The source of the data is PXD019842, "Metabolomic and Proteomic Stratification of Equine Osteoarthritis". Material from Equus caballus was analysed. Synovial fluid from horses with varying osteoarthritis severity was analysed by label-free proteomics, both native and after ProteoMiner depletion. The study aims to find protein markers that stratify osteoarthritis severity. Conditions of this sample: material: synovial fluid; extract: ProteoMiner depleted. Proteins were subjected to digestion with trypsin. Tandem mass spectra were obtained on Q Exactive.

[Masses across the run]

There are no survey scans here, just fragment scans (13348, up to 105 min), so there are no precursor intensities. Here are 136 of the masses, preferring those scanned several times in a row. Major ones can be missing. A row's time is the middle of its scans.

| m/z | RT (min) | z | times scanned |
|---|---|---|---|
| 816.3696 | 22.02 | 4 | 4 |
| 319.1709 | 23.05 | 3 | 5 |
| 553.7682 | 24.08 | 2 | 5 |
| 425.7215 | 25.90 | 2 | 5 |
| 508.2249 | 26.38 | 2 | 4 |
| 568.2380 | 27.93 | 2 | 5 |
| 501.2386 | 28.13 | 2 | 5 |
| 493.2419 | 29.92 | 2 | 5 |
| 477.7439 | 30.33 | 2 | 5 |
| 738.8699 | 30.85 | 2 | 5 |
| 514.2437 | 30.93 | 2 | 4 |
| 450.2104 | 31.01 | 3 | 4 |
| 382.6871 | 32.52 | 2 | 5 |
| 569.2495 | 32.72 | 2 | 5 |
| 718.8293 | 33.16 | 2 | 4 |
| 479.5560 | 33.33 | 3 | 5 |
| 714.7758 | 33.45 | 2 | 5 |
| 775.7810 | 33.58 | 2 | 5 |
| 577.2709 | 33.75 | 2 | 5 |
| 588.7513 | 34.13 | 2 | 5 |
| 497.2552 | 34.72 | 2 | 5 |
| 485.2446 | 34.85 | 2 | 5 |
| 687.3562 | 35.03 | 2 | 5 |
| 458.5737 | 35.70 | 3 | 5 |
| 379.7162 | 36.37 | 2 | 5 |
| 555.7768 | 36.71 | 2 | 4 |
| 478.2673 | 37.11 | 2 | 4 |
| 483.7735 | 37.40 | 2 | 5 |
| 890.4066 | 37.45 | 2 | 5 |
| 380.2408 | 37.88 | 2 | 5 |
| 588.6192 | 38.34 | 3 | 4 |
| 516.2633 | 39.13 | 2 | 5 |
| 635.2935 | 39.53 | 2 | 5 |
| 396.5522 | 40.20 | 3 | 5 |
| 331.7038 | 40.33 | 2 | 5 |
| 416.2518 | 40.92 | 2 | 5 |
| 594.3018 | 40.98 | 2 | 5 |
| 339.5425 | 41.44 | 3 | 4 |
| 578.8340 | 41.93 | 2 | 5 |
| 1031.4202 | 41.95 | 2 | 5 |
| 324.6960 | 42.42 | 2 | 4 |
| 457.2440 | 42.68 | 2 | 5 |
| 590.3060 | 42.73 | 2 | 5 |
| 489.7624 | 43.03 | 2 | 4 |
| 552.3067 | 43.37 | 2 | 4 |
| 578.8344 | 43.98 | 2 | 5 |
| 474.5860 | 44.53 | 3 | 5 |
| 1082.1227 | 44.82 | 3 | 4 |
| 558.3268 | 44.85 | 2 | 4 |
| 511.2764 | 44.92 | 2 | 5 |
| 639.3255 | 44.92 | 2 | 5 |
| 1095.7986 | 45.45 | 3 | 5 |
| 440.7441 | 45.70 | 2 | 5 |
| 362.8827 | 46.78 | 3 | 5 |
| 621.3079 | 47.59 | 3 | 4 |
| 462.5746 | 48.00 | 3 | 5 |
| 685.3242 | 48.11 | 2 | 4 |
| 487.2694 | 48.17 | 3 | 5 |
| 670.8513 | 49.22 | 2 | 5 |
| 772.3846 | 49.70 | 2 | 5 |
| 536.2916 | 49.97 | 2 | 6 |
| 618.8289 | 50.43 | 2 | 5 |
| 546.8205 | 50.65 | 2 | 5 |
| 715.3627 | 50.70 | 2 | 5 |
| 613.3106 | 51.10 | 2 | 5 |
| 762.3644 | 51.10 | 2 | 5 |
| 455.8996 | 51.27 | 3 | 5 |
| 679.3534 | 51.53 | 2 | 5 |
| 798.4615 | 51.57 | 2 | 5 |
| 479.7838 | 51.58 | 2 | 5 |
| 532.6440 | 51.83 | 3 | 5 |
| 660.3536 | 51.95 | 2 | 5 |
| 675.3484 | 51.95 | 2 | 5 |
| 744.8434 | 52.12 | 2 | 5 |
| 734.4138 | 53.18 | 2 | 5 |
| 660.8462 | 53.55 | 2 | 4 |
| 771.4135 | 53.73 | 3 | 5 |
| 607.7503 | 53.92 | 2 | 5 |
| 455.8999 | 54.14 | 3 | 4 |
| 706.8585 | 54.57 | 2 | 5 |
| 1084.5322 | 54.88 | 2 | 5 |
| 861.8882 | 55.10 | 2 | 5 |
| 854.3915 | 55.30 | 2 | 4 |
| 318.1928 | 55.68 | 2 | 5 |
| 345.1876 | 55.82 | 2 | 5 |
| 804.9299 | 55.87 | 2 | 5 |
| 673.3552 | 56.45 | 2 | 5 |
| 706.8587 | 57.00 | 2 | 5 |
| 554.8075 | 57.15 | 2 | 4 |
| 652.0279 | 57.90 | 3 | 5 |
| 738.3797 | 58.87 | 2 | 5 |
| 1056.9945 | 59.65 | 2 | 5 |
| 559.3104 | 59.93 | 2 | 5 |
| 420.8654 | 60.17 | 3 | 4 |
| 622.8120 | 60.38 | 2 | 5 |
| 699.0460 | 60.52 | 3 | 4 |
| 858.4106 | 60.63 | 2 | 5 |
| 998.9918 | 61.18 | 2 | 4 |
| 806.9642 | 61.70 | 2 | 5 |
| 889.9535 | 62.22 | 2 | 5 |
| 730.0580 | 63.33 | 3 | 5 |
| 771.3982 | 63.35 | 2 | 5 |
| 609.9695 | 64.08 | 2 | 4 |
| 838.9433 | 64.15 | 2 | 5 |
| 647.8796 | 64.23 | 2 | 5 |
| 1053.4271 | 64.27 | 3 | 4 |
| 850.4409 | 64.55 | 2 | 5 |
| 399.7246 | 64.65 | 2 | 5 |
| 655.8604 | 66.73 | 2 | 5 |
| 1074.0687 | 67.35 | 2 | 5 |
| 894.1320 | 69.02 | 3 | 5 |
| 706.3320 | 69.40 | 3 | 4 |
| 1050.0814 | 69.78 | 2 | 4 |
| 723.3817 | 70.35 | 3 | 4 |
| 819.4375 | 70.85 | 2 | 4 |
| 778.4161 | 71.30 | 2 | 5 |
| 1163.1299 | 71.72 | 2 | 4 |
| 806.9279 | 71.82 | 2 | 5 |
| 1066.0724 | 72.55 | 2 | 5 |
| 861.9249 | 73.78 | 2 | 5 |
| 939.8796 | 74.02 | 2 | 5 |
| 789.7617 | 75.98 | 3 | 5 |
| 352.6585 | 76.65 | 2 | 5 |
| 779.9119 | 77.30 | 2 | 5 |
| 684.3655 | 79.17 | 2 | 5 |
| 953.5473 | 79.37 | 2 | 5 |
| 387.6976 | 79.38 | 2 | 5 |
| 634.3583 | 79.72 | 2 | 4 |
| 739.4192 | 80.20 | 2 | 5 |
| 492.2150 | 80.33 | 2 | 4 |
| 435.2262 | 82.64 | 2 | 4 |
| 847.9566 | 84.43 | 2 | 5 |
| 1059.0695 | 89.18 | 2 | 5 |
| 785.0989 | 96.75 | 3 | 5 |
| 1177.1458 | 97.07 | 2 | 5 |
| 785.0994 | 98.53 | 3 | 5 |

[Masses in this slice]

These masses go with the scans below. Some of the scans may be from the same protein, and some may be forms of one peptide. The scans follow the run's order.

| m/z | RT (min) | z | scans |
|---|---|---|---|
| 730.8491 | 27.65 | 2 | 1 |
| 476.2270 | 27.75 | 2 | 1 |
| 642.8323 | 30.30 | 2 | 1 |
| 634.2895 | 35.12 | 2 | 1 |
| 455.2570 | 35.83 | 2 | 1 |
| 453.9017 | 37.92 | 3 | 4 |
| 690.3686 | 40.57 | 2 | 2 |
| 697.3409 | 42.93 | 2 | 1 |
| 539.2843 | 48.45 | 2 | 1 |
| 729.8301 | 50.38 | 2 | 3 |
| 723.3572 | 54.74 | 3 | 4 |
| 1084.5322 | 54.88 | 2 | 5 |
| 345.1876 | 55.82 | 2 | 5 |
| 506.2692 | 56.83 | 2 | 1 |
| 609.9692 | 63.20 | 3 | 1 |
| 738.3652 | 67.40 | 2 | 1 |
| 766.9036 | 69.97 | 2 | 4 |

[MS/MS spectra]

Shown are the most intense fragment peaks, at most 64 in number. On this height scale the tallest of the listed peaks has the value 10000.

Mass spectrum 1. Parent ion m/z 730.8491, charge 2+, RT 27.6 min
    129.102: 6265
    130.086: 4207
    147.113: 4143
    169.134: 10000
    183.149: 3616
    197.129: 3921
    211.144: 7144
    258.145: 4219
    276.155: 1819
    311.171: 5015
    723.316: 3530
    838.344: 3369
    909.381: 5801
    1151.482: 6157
Assignments:
169.134,internal PV-CO
211.144,b2
129.102,y1-H2O
1151.482,y11
909.381,y9
311.171,internal PVN
258.145,y2-H2O
130.086,y1-NH3
147.113,y1
197.129,internal PV
183.149,a2
723.316,y7
838.344,y8
276.155,y2
Top candidate: LPVNQADSGSSEEK
Confidence: almost certain, 99%
Source protein: Secreted phosphoprotein 1 (SPP1, F7AYC1)

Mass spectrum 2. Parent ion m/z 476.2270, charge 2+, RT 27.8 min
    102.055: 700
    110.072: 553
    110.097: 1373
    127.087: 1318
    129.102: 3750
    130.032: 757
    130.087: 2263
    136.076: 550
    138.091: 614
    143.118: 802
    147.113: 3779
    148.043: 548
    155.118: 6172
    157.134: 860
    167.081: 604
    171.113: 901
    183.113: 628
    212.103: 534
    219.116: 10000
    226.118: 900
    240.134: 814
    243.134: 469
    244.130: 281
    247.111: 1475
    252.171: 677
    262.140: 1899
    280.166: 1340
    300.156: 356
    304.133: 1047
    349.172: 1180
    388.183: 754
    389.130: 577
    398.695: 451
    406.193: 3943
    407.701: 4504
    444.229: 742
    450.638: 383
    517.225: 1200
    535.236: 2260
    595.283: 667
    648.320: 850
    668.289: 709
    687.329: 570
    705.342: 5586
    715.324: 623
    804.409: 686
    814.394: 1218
Assignments:
219.116,a2
705.342,y7
406.193,y4
147.113,y1
129.102,y1-H2O
130.087,y1-NH3
535.236,y5
262.140,y2
247.111,b2
517.225,y5-H2O
349.172,y3
304.133,b3
171.113,internal GL
648.320,y6
240.134,b3-CH4SO
143.118,internal GL-CO
388.183,y4-H2O
444.229,prec-CH4SO 2+
102.055,imm. E
804.409,y8
183.113,b2-CH4SO
389.130,internal EGSD
687.329,y7-H2O
243.134,internal LE
300.156,internal GLE
244.130,y2-H2O
Top candidate: M[+15.9949]VGLEGSDK
Confidence: almost certain, 99%
Source protein: Fibrinogen C-terminal domain-containing protein (A0A3Q2HCW6)

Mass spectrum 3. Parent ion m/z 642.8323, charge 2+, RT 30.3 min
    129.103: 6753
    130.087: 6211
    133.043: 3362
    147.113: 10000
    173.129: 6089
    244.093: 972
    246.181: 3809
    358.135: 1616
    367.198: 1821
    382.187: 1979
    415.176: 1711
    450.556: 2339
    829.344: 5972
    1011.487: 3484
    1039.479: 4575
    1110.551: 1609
Assignments:
147.113,y1
129.103,y1-H2O
130.087,y1-NH3
829.344,b7
1039.479,b9
246.181,y2
1011.487,a9
415.176,b7 2+
358.135,b3
Top candidate: [+57.0215]-DGQERDAPIVK
Confidence: about even, 40%
Also possible: something unlisted - about even, 60%
Source protein: Fibronectin (FN1, Q28377), if the peptide is right

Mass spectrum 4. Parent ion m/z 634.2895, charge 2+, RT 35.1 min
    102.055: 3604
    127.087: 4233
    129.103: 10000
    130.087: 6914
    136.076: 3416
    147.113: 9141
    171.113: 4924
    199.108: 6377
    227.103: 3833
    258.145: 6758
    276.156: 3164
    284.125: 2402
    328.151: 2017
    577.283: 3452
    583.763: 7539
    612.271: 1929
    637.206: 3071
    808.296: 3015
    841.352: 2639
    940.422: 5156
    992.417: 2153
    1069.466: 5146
Assignments:
129.103,y1-H2O
147.113,y1
583.763,y10 2+
130.087,y1-NH3
258.145,y2-H2O
199.108,b2
940.422,y8
1069.466,y9
171.113,a2
227.103,internal PE
102.055,imm. E
276.156,y2
808.296,b7
841.352,y7
992.417,b9
328.151,b3
Top candidate: TPEVDDEALEK with a sodium ion in place of a proton (+21.982 Da); the site is not settled
Confidence: highly likely, 90%
Source protein: Beta-lactoglobulin (LGB, P02754, Bos taurus), a common contaminant

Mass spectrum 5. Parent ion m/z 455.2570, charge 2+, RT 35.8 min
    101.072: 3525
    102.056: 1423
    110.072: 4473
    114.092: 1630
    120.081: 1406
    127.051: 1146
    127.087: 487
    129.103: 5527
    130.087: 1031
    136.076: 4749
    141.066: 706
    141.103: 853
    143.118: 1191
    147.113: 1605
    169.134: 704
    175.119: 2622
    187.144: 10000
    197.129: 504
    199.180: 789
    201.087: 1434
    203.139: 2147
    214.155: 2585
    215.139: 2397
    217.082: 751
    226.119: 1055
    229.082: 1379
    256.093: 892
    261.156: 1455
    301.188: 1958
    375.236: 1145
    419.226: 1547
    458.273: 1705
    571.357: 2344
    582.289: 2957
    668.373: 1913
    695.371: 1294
Assignments:
187.144,a2
129.103,y1-H2O
136.076,imm. Y
582.289,y5
215.139,b2
147.113,y1
419.226,y4
261.156,y2
695.371,y6
130.087,y1-NH3
197.129,b2-H2O
Top candidate: TLIYASNK
Confidence: highly likely, 85%
Also possible: something unlisted - less likely, 15%

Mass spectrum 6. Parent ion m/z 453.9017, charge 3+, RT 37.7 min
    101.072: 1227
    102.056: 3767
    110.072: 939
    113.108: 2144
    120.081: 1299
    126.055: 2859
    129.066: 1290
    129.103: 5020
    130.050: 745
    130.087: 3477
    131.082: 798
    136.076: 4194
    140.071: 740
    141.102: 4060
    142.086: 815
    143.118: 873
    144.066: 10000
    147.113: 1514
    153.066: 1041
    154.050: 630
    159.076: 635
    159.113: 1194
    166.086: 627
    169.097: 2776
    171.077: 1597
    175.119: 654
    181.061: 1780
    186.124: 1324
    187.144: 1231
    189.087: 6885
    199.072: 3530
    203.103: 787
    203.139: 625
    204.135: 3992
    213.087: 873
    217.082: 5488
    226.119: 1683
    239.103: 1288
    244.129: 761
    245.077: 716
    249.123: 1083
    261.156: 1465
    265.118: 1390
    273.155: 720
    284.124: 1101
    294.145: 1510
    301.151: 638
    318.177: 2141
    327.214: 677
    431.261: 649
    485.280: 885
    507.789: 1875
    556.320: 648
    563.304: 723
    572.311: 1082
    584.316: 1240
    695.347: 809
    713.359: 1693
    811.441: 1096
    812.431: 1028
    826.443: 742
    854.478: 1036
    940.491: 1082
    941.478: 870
Assignments: nothing assigned
Top candidate: no confident match

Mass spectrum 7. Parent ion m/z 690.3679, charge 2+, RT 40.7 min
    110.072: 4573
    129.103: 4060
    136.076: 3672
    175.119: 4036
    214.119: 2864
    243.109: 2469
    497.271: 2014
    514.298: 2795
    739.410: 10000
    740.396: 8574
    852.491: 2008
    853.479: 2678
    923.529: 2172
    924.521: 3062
Assignments:
739.410,y6
175.119,y1
214.119,b2
514.298,y4
923.529,y8
497.271,y4-NH3
852.491,y7
Top candidate: VNN[+0.9840]QALPQPIER
Confidence: about even, 60%
Also possible: VNNQALPQ[+0.9840]PIER - less likely, 15%; VNNQ[+0.9840]ALPQPIER - less likely, 15%
Source protein: Immunoglobulin gamma 1 heavy chain constant region (IGHC1, Q95M34)

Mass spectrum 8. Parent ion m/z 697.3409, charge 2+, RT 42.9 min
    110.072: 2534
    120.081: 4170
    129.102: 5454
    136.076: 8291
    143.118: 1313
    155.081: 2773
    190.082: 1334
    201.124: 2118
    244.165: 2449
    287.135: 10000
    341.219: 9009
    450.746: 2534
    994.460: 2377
Assignments:
287.135,y3
110.072,imm. H
994.460,b10
201.124,b2
190.082,y2
Top candidate: LSHNELADGGIPGN
Confidence: highly likely, 90%
Source protein: Lumican (LUM, A0A9L0T021)

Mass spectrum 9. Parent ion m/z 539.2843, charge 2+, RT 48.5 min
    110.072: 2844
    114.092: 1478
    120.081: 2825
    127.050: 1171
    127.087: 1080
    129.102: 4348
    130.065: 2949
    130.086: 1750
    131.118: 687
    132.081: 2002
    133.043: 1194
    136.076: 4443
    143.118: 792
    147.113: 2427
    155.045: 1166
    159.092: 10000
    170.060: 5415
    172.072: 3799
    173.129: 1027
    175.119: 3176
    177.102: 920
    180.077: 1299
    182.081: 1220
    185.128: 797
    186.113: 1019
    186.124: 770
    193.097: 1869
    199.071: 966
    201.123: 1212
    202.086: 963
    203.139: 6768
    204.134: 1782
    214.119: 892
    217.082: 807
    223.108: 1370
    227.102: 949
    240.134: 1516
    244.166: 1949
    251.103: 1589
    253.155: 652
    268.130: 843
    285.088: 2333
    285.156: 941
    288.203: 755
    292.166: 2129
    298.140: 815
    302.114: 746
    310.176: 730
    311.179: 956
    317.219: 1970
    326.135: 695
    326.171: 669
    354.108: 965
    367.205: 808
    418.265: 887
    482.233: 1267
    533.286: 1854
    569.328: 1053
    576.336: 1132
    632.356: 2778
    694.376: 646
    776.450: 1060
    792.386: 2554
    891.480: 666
Assignments:
159.092,imm. W
129.102,y1-H2O
147.113,y1
317.219,y3
204.134,y2
130.086,y1-NH3
576.336,y6
776.450,y8
418.265,y4
186.124,y2-H2O
302.114,b2
891.480,y9
Top candidate: WDSLGTTLGK
Confidence: almost certain, 98%
Source protein: Apolipoprotein A-I (APOA1, A0A9L0RR06)

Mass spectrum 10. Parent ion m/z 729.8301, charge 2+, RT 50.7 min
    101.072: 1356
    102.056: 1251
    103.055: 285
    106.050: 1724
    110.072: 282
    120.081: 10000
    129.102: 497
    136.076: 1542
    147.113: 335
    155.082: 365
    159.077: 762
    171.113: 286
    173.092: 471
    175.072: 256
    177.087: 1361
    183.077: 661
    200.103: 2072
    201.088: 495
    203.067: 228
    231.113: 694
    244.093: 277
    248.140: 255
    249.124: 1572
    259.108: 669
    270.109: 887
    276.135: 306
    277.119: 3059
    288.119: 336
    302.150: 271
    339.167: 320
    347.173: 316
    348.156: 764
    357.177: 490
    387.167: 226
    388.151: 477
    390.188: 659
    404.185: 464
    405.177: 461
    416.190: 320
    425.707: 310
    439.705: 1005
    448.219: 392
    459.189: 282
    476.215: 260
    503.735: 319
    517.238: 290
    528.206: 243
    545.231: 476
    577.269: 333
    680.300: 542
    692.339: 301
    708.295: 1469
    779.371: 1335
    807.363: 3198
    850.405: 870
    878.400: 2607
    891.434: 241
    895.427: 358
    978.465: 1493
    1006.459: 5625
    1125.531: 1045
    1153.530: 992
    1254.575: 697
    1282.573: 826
Assignments:
120.081,imm. F
1006.459,b9
807.363,b7
277.119,internal FE
878.400,b8
200.103,internal AQ
106.050,y1
249.124,internal FE-CO
136.076,imm. Y
978.465,a9
708.295,b6
177.087,y2
101.072,imm. Q
779.371,a7
102.056,imm. E
1125.531,a10
439.705,b8 2+
1153.530,b10
850.405,a8
1282.573,b11
348.156,internal FEA
159.077,y2-H2O
1254.575,a11
259.108,internal FE-H2O
183.077,internal EA-H2O
680.300,a6
201.088,internal EA
545.231,b5
173.092,internal EA-CO
404.185,b7 2+
405.177,internal QFE
288.119,y3-H2O
577.269,b10 2+
416.190,b4
503.735,b9 2+
347.173,internal AQF
276.135,internal QF
517.238,a5
171.113,internal VA
476.215,internal AQFE
175.072,a2
248.140,internal QF-CO
528.206,b5-NH3
203.067,b2
387.167,internal QFE-H2O
Top candidate: DSGREYVAQFEAS
Confidence: almost certain, 99%
Source protein: Apolipoprotein A-I (APOA1, A0A9L0RR06)

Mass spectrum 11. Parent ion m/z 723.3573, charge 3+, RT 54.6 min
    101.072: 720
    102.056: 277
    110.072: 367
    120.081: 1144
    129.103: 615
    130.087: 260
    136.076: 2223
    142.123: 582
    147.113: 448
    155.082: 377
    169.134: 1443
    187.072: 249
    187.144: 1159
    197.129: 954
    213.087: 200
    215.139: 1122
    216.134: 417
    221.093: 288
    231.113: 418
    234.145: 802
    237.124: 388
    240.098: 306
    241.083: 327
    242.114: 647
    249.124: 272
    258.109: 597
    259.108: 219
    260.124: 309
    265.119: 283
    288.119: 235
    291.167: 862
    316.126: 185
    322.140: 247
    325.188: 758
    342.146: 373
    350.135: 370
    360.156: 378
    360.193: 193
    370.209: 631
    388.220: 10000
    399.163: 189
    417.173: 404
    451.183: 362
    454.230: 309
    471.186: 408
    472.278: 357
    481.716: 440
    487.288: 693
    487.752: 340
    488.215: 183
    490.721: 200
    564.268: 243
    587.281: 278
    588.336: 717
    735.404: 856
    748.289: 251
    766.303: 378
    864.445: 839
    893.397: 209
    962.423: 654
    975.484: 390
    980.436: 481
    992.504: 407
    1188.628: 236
Assignments:
388.220,y4
136.076,imm. Y
187.144,a2
120.081,imm. F
215.139,b2
197.129,b2-H2O
291.167,y3
735.404,y7
864.445,y8
234.145,y2
325.188,internal PVQ
101.072,imm. Q
588.336,y6
487.288,y5
962.423,b10-H2O
242.114,internal PGS
370.209,y4-H2O
129.103,y1-H2O
258.109,internal QE
980.436,b10
147.113,y1
231.113,internal FT-H2O
216.134,y2-H2O
992.504,y9
975.484,y9-NH3
237.124,internal TY-CO
155.082,internal PG
350.135,internal YGE
451.183,internal TYGE
487.752,y9-H2O 2+
454.230,internal PVQE
240.098,internal QE-H2O
221.093,internal YG
265.119,internal TY
102.056,imm. E
249.124,internal FT
130.087,y1-NH3
187.072,internal GE
322.140,internal TYG
564.268,b5
1188.628,y11
288.119,internal GET
893.397,b9
360.193,b3-H2O
316.126,internal GGNS
Top candidate: ITYGETGGNSPVQEFTVPGSK
Confidence: almost certain, 99%
Source protein: Fibronectin (FN1, Q28377)

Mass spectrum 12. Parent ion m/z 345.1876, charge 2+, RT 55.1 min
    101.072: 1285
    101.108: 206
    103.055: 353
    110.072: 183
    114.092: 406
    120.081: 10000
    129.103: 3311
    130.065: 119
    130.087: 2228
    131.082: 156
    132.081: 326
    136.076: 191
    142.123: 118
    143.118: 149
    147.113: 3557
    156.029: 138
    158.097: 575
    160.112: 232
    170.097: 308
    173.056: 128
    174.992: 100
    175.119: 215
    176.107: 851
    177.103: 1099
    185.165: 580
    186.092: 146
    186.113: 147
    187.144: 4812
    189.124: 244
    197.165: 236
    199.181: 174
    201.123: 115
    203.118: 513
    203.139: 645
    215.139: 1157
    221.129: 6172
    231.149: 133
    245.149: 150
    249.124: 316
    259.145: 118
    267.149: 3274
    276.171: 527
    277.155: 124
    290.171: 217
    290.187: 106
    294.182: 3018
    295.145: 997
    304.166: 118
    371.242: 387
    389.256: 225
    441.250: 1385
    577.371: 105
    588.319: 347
Assignments: nothing assigned
Top candidate: no peptide assigned

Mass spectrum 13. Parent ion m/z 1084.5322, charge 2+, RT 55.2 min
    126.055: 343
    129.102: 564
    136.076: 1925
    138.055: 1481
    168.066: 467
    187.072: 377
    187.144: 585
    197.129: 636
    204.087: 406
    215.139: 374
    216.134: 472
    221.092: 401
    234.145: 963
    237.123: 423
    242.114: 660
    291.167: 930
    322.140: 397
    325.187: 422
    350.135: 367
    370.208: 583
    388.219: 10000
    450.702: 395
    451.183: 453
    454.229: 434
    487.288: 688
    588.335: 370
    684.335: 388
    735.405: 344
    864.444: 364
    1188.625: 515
The same neutral mass as scan 11, in a different charge state. Recurring here: scan 11's y2, y3, y4, y5, y6, y7, y8 and y11.
Assignments:
388.219,y4
136.076,imm. Y
234.145,y2
291.167,y3
487.288,y5
242.114,internal PGS
197.129,b2-H2O
187.144,a2
370.208,y4-H2O
129.102,y1-H2O
1188.625,y11
216.134,y2-H2O
451.183,internal TYGE
454.229,internal PVQE
325.187,internal PVQ
221.092,internal YG
322.140,internal TYG
187.072,internal GE
215.139,b2
588.335,y6
350.135,internal YGE
864.444,y8
735.405,y7
Top candidate: ITYGETGGNSPVQEFTVPGSK
Confidence: highly likely, 90%
Source protein: Fibronectin (FN1, Q28377)

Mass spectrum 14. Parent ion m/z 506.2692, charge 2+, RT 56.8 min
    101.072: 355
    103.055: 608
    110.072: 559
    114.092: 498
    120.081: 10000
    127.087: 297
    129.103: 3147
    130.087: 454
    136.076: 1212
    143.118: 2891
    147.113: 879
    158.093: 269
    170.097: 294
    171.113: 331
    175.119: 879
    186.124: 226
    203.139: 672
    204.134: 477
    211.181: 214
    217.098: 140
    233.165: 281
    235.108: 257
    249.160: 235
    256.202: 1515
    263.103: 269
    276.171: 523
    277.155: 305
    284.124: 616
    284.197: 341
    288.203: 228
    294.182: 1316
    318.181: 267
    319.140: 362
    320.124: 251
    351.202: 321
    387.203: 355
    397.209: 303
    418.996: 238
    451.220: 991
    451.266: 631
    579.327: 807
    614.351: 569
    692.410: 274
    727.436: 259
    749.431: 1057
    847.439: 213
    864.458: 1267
Assignments:
120.081,imm. F
143.118,internal GL-CO
864.458,y7
136.076,imm. Y
749.431,y6
175.119,y1
579.327,y4
451.266,y3
101.072,imm. Q
171.113,internal GL
277.155,internal YL
692.410,y5
158.093,y1-NH3
263.103,b2
235.108,a2
320.124,b3
249.160,internal YL-CO
288.203,y2
847.439,y7-NH3
Top candidate: FN[+0.9840]GLQYLR
Confidence: almost certain, 99%
Source protein: Lumican (LUM, A0A9L0T021)

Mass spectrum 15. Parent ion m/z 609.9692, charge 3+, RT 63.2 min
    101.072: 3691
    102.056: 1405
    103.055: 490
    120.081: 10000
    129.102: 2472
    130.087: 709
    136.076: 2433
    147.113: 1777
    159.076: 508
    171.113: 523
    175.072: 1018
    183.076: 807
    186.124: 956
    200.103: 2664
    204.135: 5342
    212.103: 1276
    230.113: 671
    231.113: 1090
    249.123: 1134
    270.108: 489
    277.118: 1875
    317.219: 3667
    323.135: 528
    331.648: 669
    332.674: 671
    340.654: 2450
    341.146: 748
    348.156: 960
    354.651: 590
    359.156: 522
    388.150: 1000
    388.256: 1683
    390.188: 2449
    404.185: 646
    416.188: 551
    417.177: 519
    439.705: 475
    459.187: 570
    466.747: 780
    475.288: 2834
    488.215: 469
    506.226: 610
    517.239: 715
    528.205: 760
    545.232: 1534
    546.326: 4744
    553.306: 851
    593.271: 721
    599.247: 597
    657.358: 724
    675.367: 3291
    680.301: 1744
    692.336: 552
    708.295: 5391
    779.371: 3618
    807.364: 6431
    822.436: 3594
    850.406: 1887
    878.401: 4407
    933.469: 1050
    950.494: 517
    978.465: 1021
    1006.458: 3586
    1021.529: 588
Against scan 10, this peptide measures about 369.24 Da heavier. The peaks in common include scan 10's b4, b5, b6, b7, b7 2+, b8, b8 2+ and b9. Moved by the same mass: scan 10's y1 to 475.288 (y5 here), y2 to 546.326 (y6 here).
Assignments:
120.081,imm. F
807.364,b7
708.295,b6
204.135,y2
546.326,y6
878.401,b8
101.072,imm. Q
317.219,y3
779.371,a7
822.436,y8
1006.458,b9
675.367,y7
475.288,y5
200.103,internal AQ
129.102,y1-H2O
136.076,imm. Y
850.406,a8
277.118,internal FE
147.113,y1
680.301,a6
388.256,y4
545.232,b5
102.056,imm. E
212.103,internal ASA-H2O
249.123,internal FE-CO
933.469,y9-NH3
978.465,a9
175.072,a2
348.156,internal FEA
186.124,y2-H2O
466.747,y9-H2O 2+
528.205,b5-NH3
657.358,y7-H2O
517.239,a5
130.087,y1-NH3
230.113,internal ASA
404.185,b7 2+
354.651,b6 2+
1021.529,y10
416.188,b4
171.113,internal VA
359.156,internal EASA
950.494,y9
159.076,internal AS
439.705,b8 2+
Top candidate: DSGREYVAQFEASALGK
Confidence: almost certain, 99%
Source protein: Apolipoprotein A-I (APOA1, A0A9L0RR06)

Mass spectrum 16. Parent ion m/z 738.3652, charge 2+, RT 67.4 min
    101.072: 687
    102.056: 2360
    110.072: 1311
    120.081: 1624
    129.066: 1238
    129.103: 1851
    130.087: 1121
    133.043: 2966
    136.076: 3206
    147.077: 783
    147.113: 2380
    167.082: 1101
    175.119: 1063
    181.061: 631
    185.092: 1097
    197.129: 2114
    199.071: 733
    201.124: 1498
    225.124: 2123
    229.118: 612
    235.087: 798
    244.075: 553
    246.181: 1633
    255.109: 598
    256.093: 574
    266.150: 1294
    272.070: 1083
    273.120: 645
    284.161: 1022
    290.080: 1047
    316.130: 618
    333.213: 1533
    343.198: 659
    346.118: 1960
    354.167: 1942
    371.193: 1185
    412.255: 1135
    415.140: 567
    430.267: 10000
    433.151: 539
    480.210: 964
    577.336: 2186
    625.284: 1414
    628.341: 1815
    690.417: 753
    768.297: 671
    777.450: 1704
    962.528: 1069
Assignments:
430.267,y4
133.043,imm. C(cam)
147.113,y1
102.056,imm. E
577.336,y5
225.124,b2
197.129,a2
346.118,internal C[+57.0215]GQ
354.167,b3
129.103,y1-H2O
777.450,y7
246.181,y2
120.081,imm. F
333.213,y3
201.124,internal SL
266.150,internal PSV-H2O
412.255,y4-H2O
130.087,y1-NH3
167.082,internal PS-H2O
185.092,internal PS
272.070,internal EC[+57.0215]-H2O
962.528,y9
290.080,internal EC[+57.0215]
284.161,internal PSV
690.417,y6
101.072,imm. Q
768.297,b7-H2O
273.120,internal GQS
255.109,internal GQS-H2O
433.151,internal C[+57.0215]GQS
Top candidate: [-17.0265]-QLEC[+57.0215]GQSLFPSVK
Confidence: almost certain, 99%
Source protein: CD5 molecule like (CD5L, A0A9L0TP99)

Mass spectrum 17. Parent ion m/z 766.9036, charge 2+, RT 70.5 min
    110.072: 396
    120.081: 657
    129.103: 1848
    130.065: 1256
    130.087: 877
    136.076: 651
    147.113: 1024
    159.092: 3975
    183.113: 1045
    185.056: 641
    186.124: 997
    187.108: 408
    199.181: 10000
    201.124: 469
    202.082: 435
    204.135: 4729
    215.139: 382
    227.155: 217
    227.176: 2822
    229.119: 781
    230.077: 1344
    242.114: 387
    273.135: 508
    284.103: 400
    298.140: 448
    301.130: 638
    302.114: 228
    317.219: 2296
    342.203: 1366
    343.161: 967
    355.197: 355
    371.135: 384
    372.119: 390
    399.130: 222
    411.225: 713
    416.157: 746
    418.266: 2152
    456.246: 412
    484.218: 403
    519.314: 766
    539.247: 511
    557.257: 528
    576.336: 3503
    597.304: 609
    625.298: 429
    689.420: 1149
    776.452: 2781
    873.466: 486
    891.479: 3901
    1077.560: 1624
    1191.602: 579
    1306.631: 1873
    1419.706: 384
Compared with scan 9, this peptide measures about 455.24 Da heavier. Shared peaks include scan 9's y1, y2, y3, y4, y6, y8 and y9.
Assignments:
199.181,a2
204.135,y2
159.092,imm. W
891.479,y9
576.336,y6
227.176,b2
776.452,y8
317.219,y3
418.266,y4
1306.631,y12
129.103,y1-H2O
1077.560,y10
342.203,b3
230.077,internal DN
689.420,y7
183.113,internal SL-H2O
147.113,y1
186.124,y2-H2O
343.161,internal LDN
130.087,y1-NH3
229.119,internal LD
519.314,y5
416.157,internal DNW
301.130,internal NW
1191.602,y11
273.135,internal NW-CO
873.466,y9-H2O
201.124,internal SL
202.082,internal DN-CO
625.298,b5-NH3
456.246,b4
187.108,y2-NH3
1419.706,y13
215.139,internal TL
302.114,internal WD
Top candidate: LLDNWDSLGTTLGK
Confidence: almost certain, 99%
Source protein: Apolipoprotein A-I (APOA1, A0A9L0RR06)

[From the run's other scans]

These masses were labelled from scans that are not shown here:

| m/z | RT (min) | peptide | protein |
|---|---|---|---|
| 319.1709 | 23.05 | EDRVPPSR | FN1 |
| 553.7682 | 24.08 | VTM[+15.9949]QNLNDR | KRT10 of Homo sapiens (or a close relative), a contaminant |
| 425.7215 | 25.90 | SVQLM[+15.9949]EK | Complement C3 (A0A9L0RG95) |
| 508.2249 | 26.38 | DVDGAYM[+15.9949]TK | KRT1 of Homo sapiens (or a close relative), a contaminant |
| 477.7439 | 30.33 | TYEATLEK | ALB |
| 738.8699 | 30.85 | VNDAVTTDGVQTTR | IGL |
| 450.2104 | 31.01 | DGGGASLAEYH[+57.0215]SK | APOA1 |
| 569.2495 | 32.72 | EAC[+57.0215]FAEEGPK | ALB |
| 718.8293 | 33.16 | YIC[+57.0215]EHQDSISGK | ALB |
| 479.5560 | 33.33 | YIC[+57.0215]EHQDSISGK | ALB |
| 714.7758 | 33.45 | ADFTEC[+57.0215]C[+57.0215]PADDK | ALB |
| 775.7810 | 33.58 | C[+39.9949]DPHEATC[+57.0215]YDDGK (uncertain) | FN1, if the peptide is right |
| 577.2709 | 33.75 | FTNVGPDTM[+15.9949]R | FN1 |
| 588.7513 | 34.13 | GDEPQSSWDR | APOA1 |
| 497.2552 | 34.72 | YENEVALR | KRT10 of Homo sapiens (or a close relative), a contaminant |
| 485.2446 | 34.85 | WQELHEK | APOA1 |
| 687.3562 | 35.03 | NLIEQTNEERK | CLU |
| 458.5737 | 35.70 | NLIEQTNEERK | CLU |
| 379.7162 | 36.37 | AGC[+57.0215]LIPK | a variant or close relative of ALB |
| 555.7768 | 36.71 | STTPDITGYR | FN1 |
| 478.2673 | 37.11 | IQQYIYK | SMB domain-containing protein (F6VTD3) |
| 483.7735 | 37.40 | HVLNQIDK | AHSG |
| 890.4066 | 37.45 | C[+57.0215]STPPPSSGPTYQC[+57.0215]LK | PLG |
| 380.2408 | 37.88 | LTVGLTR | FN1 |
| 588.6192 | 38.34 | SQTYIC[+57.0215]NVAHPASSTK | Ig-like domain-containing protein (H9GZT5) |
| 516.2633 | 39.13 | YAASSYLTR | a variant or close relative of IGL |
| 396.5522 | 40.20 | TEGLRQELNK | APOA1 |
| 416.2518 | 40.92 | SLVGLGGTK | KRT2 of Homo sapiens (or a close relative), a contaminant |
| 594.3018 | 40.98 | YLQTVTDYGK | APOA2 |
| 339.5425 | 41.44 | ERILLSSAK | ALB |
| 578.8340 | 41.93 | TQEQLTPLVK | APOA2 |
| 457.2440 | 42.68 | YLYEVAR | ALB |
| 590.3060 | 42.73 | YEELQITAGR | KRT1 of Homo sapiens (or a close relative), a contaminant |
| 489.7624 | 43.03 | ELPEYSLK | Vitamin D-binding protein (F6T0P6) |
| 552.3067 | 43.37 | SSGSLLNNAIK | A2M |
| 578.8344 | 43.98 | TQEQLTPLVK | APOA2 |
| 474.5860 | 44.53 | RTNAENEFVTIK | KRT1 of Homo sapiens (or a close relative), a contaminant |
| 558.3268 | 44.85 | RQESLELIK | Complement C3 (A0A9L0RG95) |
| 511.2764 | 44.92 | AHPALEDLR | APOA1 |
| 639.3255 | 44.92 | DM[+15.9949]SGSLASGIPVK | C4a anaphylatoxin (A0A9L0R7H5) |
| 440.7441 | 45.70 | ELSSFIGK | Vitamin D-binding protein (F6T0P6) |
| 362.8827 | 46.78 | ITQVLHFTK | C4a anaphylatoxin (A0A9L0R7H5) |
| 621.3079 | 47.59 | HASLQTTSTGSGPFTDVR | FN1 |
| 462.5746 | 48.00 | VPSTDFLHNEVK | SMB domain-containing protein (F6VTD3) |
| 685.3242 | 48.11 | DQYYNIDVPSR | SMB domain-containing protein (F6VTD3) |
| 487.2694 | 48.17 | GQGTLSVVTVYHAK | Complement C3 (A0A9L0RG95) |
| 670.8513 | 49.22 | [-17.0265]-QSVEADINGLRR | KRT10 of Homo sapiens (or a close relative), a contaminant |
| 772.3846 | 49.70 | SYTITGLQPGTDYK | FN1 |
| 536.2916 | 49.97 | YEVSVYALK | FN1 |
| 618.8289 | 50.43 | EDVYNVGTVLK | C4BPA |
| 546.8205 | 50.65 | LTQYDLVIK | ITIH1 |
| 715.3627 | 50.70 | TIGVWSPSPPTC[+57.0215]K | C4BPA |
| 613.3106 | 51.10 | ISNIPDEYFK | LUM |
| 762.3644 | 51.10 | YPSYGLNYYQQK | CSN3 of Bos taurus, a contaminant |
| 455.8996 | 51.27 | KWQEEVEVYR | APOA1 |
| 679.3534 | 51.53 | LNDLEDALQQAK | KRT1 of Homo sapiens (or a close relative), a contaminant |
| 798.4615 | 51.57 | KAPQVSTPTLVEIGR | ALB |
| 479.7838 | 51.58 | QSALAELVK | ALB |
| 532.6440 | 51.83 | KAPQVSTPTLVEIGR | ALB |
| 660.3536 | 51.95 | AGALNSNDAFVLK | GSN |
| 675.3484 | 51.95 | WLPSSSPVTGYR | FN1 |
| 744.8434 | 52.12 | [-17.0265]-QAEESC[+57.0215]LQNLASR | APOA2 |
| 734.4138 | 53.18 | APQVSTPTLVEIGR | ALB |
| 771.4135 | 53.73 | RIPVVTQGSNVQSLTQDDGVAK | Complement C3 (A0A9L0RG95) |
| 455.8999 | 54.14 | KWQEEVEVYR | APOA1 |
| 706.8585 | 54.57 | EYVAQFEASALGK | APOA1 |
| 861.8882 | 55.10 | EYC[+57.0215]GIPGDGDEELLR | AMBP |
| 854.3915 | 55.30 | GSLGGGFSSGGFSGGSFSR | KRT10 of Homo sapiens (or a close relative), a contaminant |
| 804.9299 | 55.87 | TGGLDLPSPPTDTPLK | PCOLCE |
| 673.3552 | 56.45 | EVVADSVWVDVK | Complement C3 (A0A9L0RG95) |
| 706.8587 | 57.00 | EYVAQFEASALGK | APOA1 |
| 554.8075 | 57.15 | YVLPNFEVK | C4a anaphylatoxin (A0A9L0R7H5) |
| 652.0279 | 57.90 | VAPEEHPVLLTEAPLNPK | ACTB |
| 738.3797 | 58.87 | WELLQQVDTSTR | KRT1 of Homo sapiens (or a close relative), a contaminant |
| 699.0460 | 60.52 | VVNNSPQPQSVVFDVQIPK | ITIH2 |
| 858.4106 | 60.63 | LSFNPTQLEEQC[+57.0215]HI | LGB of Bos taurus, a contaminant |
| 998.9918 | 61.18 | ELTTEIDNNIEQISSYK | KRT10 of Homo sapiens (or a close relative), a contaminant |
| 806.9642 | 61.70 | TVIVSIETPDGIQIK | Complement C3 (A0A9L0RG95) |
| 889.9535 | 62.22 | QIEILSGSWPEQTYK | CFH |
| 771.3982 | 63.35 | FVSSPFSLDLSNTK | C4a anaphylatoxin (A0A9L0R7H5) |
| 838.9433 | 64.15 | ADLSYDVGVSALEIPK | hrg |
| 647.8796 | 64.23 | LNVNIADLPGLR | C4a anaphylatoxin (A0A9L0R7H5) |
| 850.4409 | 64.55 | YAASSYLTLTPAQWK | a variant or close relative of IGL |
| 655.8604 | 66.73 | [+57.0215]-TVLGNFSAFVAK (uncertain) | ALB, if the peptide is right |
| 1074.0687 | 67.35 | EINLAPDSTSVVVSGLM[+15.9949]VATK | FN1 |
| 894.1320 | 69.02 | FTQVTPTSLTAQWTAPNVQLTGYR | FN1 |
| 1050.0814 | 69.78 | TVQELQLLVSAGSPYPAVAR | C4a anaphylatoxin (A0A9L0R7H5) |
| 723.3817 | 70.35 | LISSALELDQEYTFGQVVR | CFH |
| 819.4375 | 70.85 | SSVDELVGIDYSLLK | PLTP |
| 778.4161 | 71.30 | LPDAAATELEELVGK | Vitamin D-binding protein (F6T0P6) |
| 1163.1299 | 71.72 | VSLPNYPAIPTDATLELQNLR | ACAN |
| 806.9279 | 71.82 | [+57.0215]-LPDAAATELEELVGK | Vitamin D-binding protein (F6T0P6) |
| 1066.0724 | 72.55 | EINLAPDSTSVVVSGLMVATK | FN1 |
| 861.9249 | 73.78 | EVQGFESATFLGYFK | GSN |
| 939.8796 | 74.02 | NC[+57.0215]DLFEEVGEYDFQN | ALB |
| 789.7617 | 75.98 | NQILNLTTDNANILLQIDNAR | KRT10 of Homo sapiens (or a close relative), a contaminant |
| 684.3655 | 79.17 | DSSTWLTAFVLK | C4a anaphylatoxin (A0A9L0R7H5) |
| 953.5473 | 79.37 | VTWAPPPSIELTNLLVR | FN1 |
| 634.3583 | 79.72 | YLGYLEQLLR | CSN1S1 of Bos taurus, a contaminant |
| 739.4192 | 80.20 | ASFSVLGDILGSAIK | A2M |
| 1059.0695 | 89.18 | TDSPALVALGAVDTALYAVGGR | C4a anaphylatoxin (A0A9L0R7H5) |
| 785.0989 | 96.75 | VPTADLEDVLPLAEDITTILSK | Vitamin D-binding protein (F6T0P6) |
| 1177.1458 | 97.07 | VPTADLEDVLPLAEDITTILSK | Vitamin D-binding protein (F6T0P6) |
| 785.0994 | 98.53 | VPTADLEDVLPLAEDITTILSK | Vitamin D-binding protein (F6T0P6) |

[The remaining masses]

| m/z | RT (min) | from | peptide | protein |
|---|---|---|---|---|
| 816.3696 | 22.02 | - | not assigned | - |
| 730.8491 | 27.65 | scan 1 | LPVNQADSGSSEEK | SPP1 |
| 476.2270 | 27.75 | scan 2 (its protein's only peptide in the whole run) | M[+15.9949]VGLEGSDK | Fibrinogen C-terminal domain-containing protein (A0A3Q2HCW6) (rests on one peptide) |
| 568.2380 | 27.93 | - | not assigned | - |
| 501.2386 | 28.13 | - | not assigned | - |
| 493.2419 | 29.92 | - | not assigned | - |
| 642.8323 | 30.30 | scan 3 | [+57.0215]-DGQERDAPIVK (only a guess) | FN1, if the peptide is right |
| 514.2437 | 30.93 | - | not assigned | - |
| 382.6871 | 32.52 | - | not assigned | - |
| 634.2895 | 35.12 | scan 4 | TPEVDDEALEK and a sodium ion in place of a proton (+21.982 Da), position not fixed by the fragments | LGB of Bos taurus, a contaminant |
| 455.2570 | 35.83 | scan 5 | TLIYASNK | - |
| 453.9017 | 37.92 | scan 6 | not assigned | - |
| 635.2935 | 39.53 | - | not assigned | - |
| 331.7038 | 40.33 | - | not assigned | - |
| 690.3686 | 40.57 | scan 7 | VNN[+0.9840]QALPQPIER (site uncertain) | IGHC1 |
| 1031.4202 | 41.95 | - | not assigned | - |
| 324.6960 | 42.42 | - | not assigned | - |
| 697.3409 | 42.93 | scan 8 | LSHNELADGGIPGN | LUM |
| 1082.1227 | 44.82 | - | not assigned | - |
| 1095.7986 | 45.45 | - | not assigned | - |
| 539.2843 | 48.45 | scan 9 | WDSLGTTLGK | APOA1 |
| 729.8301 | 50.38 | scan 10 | DSGREYVAQFEAS | APOA1 |
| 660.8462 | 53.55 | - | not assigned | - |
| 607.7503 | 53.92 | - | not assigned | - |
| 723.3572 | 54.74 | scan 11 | ITYGETGGNSPVQEFTVPGSK | FN1 |
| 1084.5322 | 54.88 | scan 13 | ITYGETGGNSPVQEFTVPGSK | FN1 |
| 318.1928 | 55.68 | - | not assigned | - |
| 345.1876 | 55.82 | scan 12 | not assigned | - |
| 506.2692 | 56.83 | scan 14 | FN[+0.9840]GLQYLR | LUM |
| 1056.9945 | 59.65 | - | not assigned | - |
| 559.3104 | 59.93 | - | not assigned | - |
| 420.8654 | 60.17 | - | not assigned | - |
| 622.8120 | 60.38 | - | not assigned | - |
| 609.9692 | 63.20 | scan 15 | DSGREYVAQFEASALGK | APOA1 |
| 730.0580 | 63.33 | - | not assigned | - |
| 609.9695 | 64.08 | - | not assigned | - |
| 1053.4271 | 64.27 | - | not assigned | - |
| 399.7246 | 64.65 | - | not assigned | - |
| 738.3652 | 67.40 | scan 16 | [-17.0265]-QLEC[+57.0215]GQSLFPSVK | CD5L |
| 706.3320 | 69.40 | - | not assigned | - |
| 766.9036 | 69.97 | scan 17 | LLDNWDSLGTTLGK | APOA1 |
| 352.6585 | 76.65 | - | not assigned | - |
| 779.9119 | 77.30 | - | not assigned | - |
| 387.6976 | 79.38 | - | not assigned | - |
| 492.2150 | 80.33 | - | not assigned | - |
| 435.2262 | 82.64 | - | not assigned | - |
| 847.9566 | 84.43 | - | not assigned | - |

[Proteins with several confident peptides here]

- Scans 8 and 14: 2 peptides of Lumican (LUM, A0A9L0T021). These scans cover residues 244-265 of its 354 residues.
- Scans 9, 10, 15 and 17: 4 peptides of Apolipoprotein A-I (APOA1, A0A9L0RR06). These scans cover residues 47-63 and 69-82 of its 251 residues.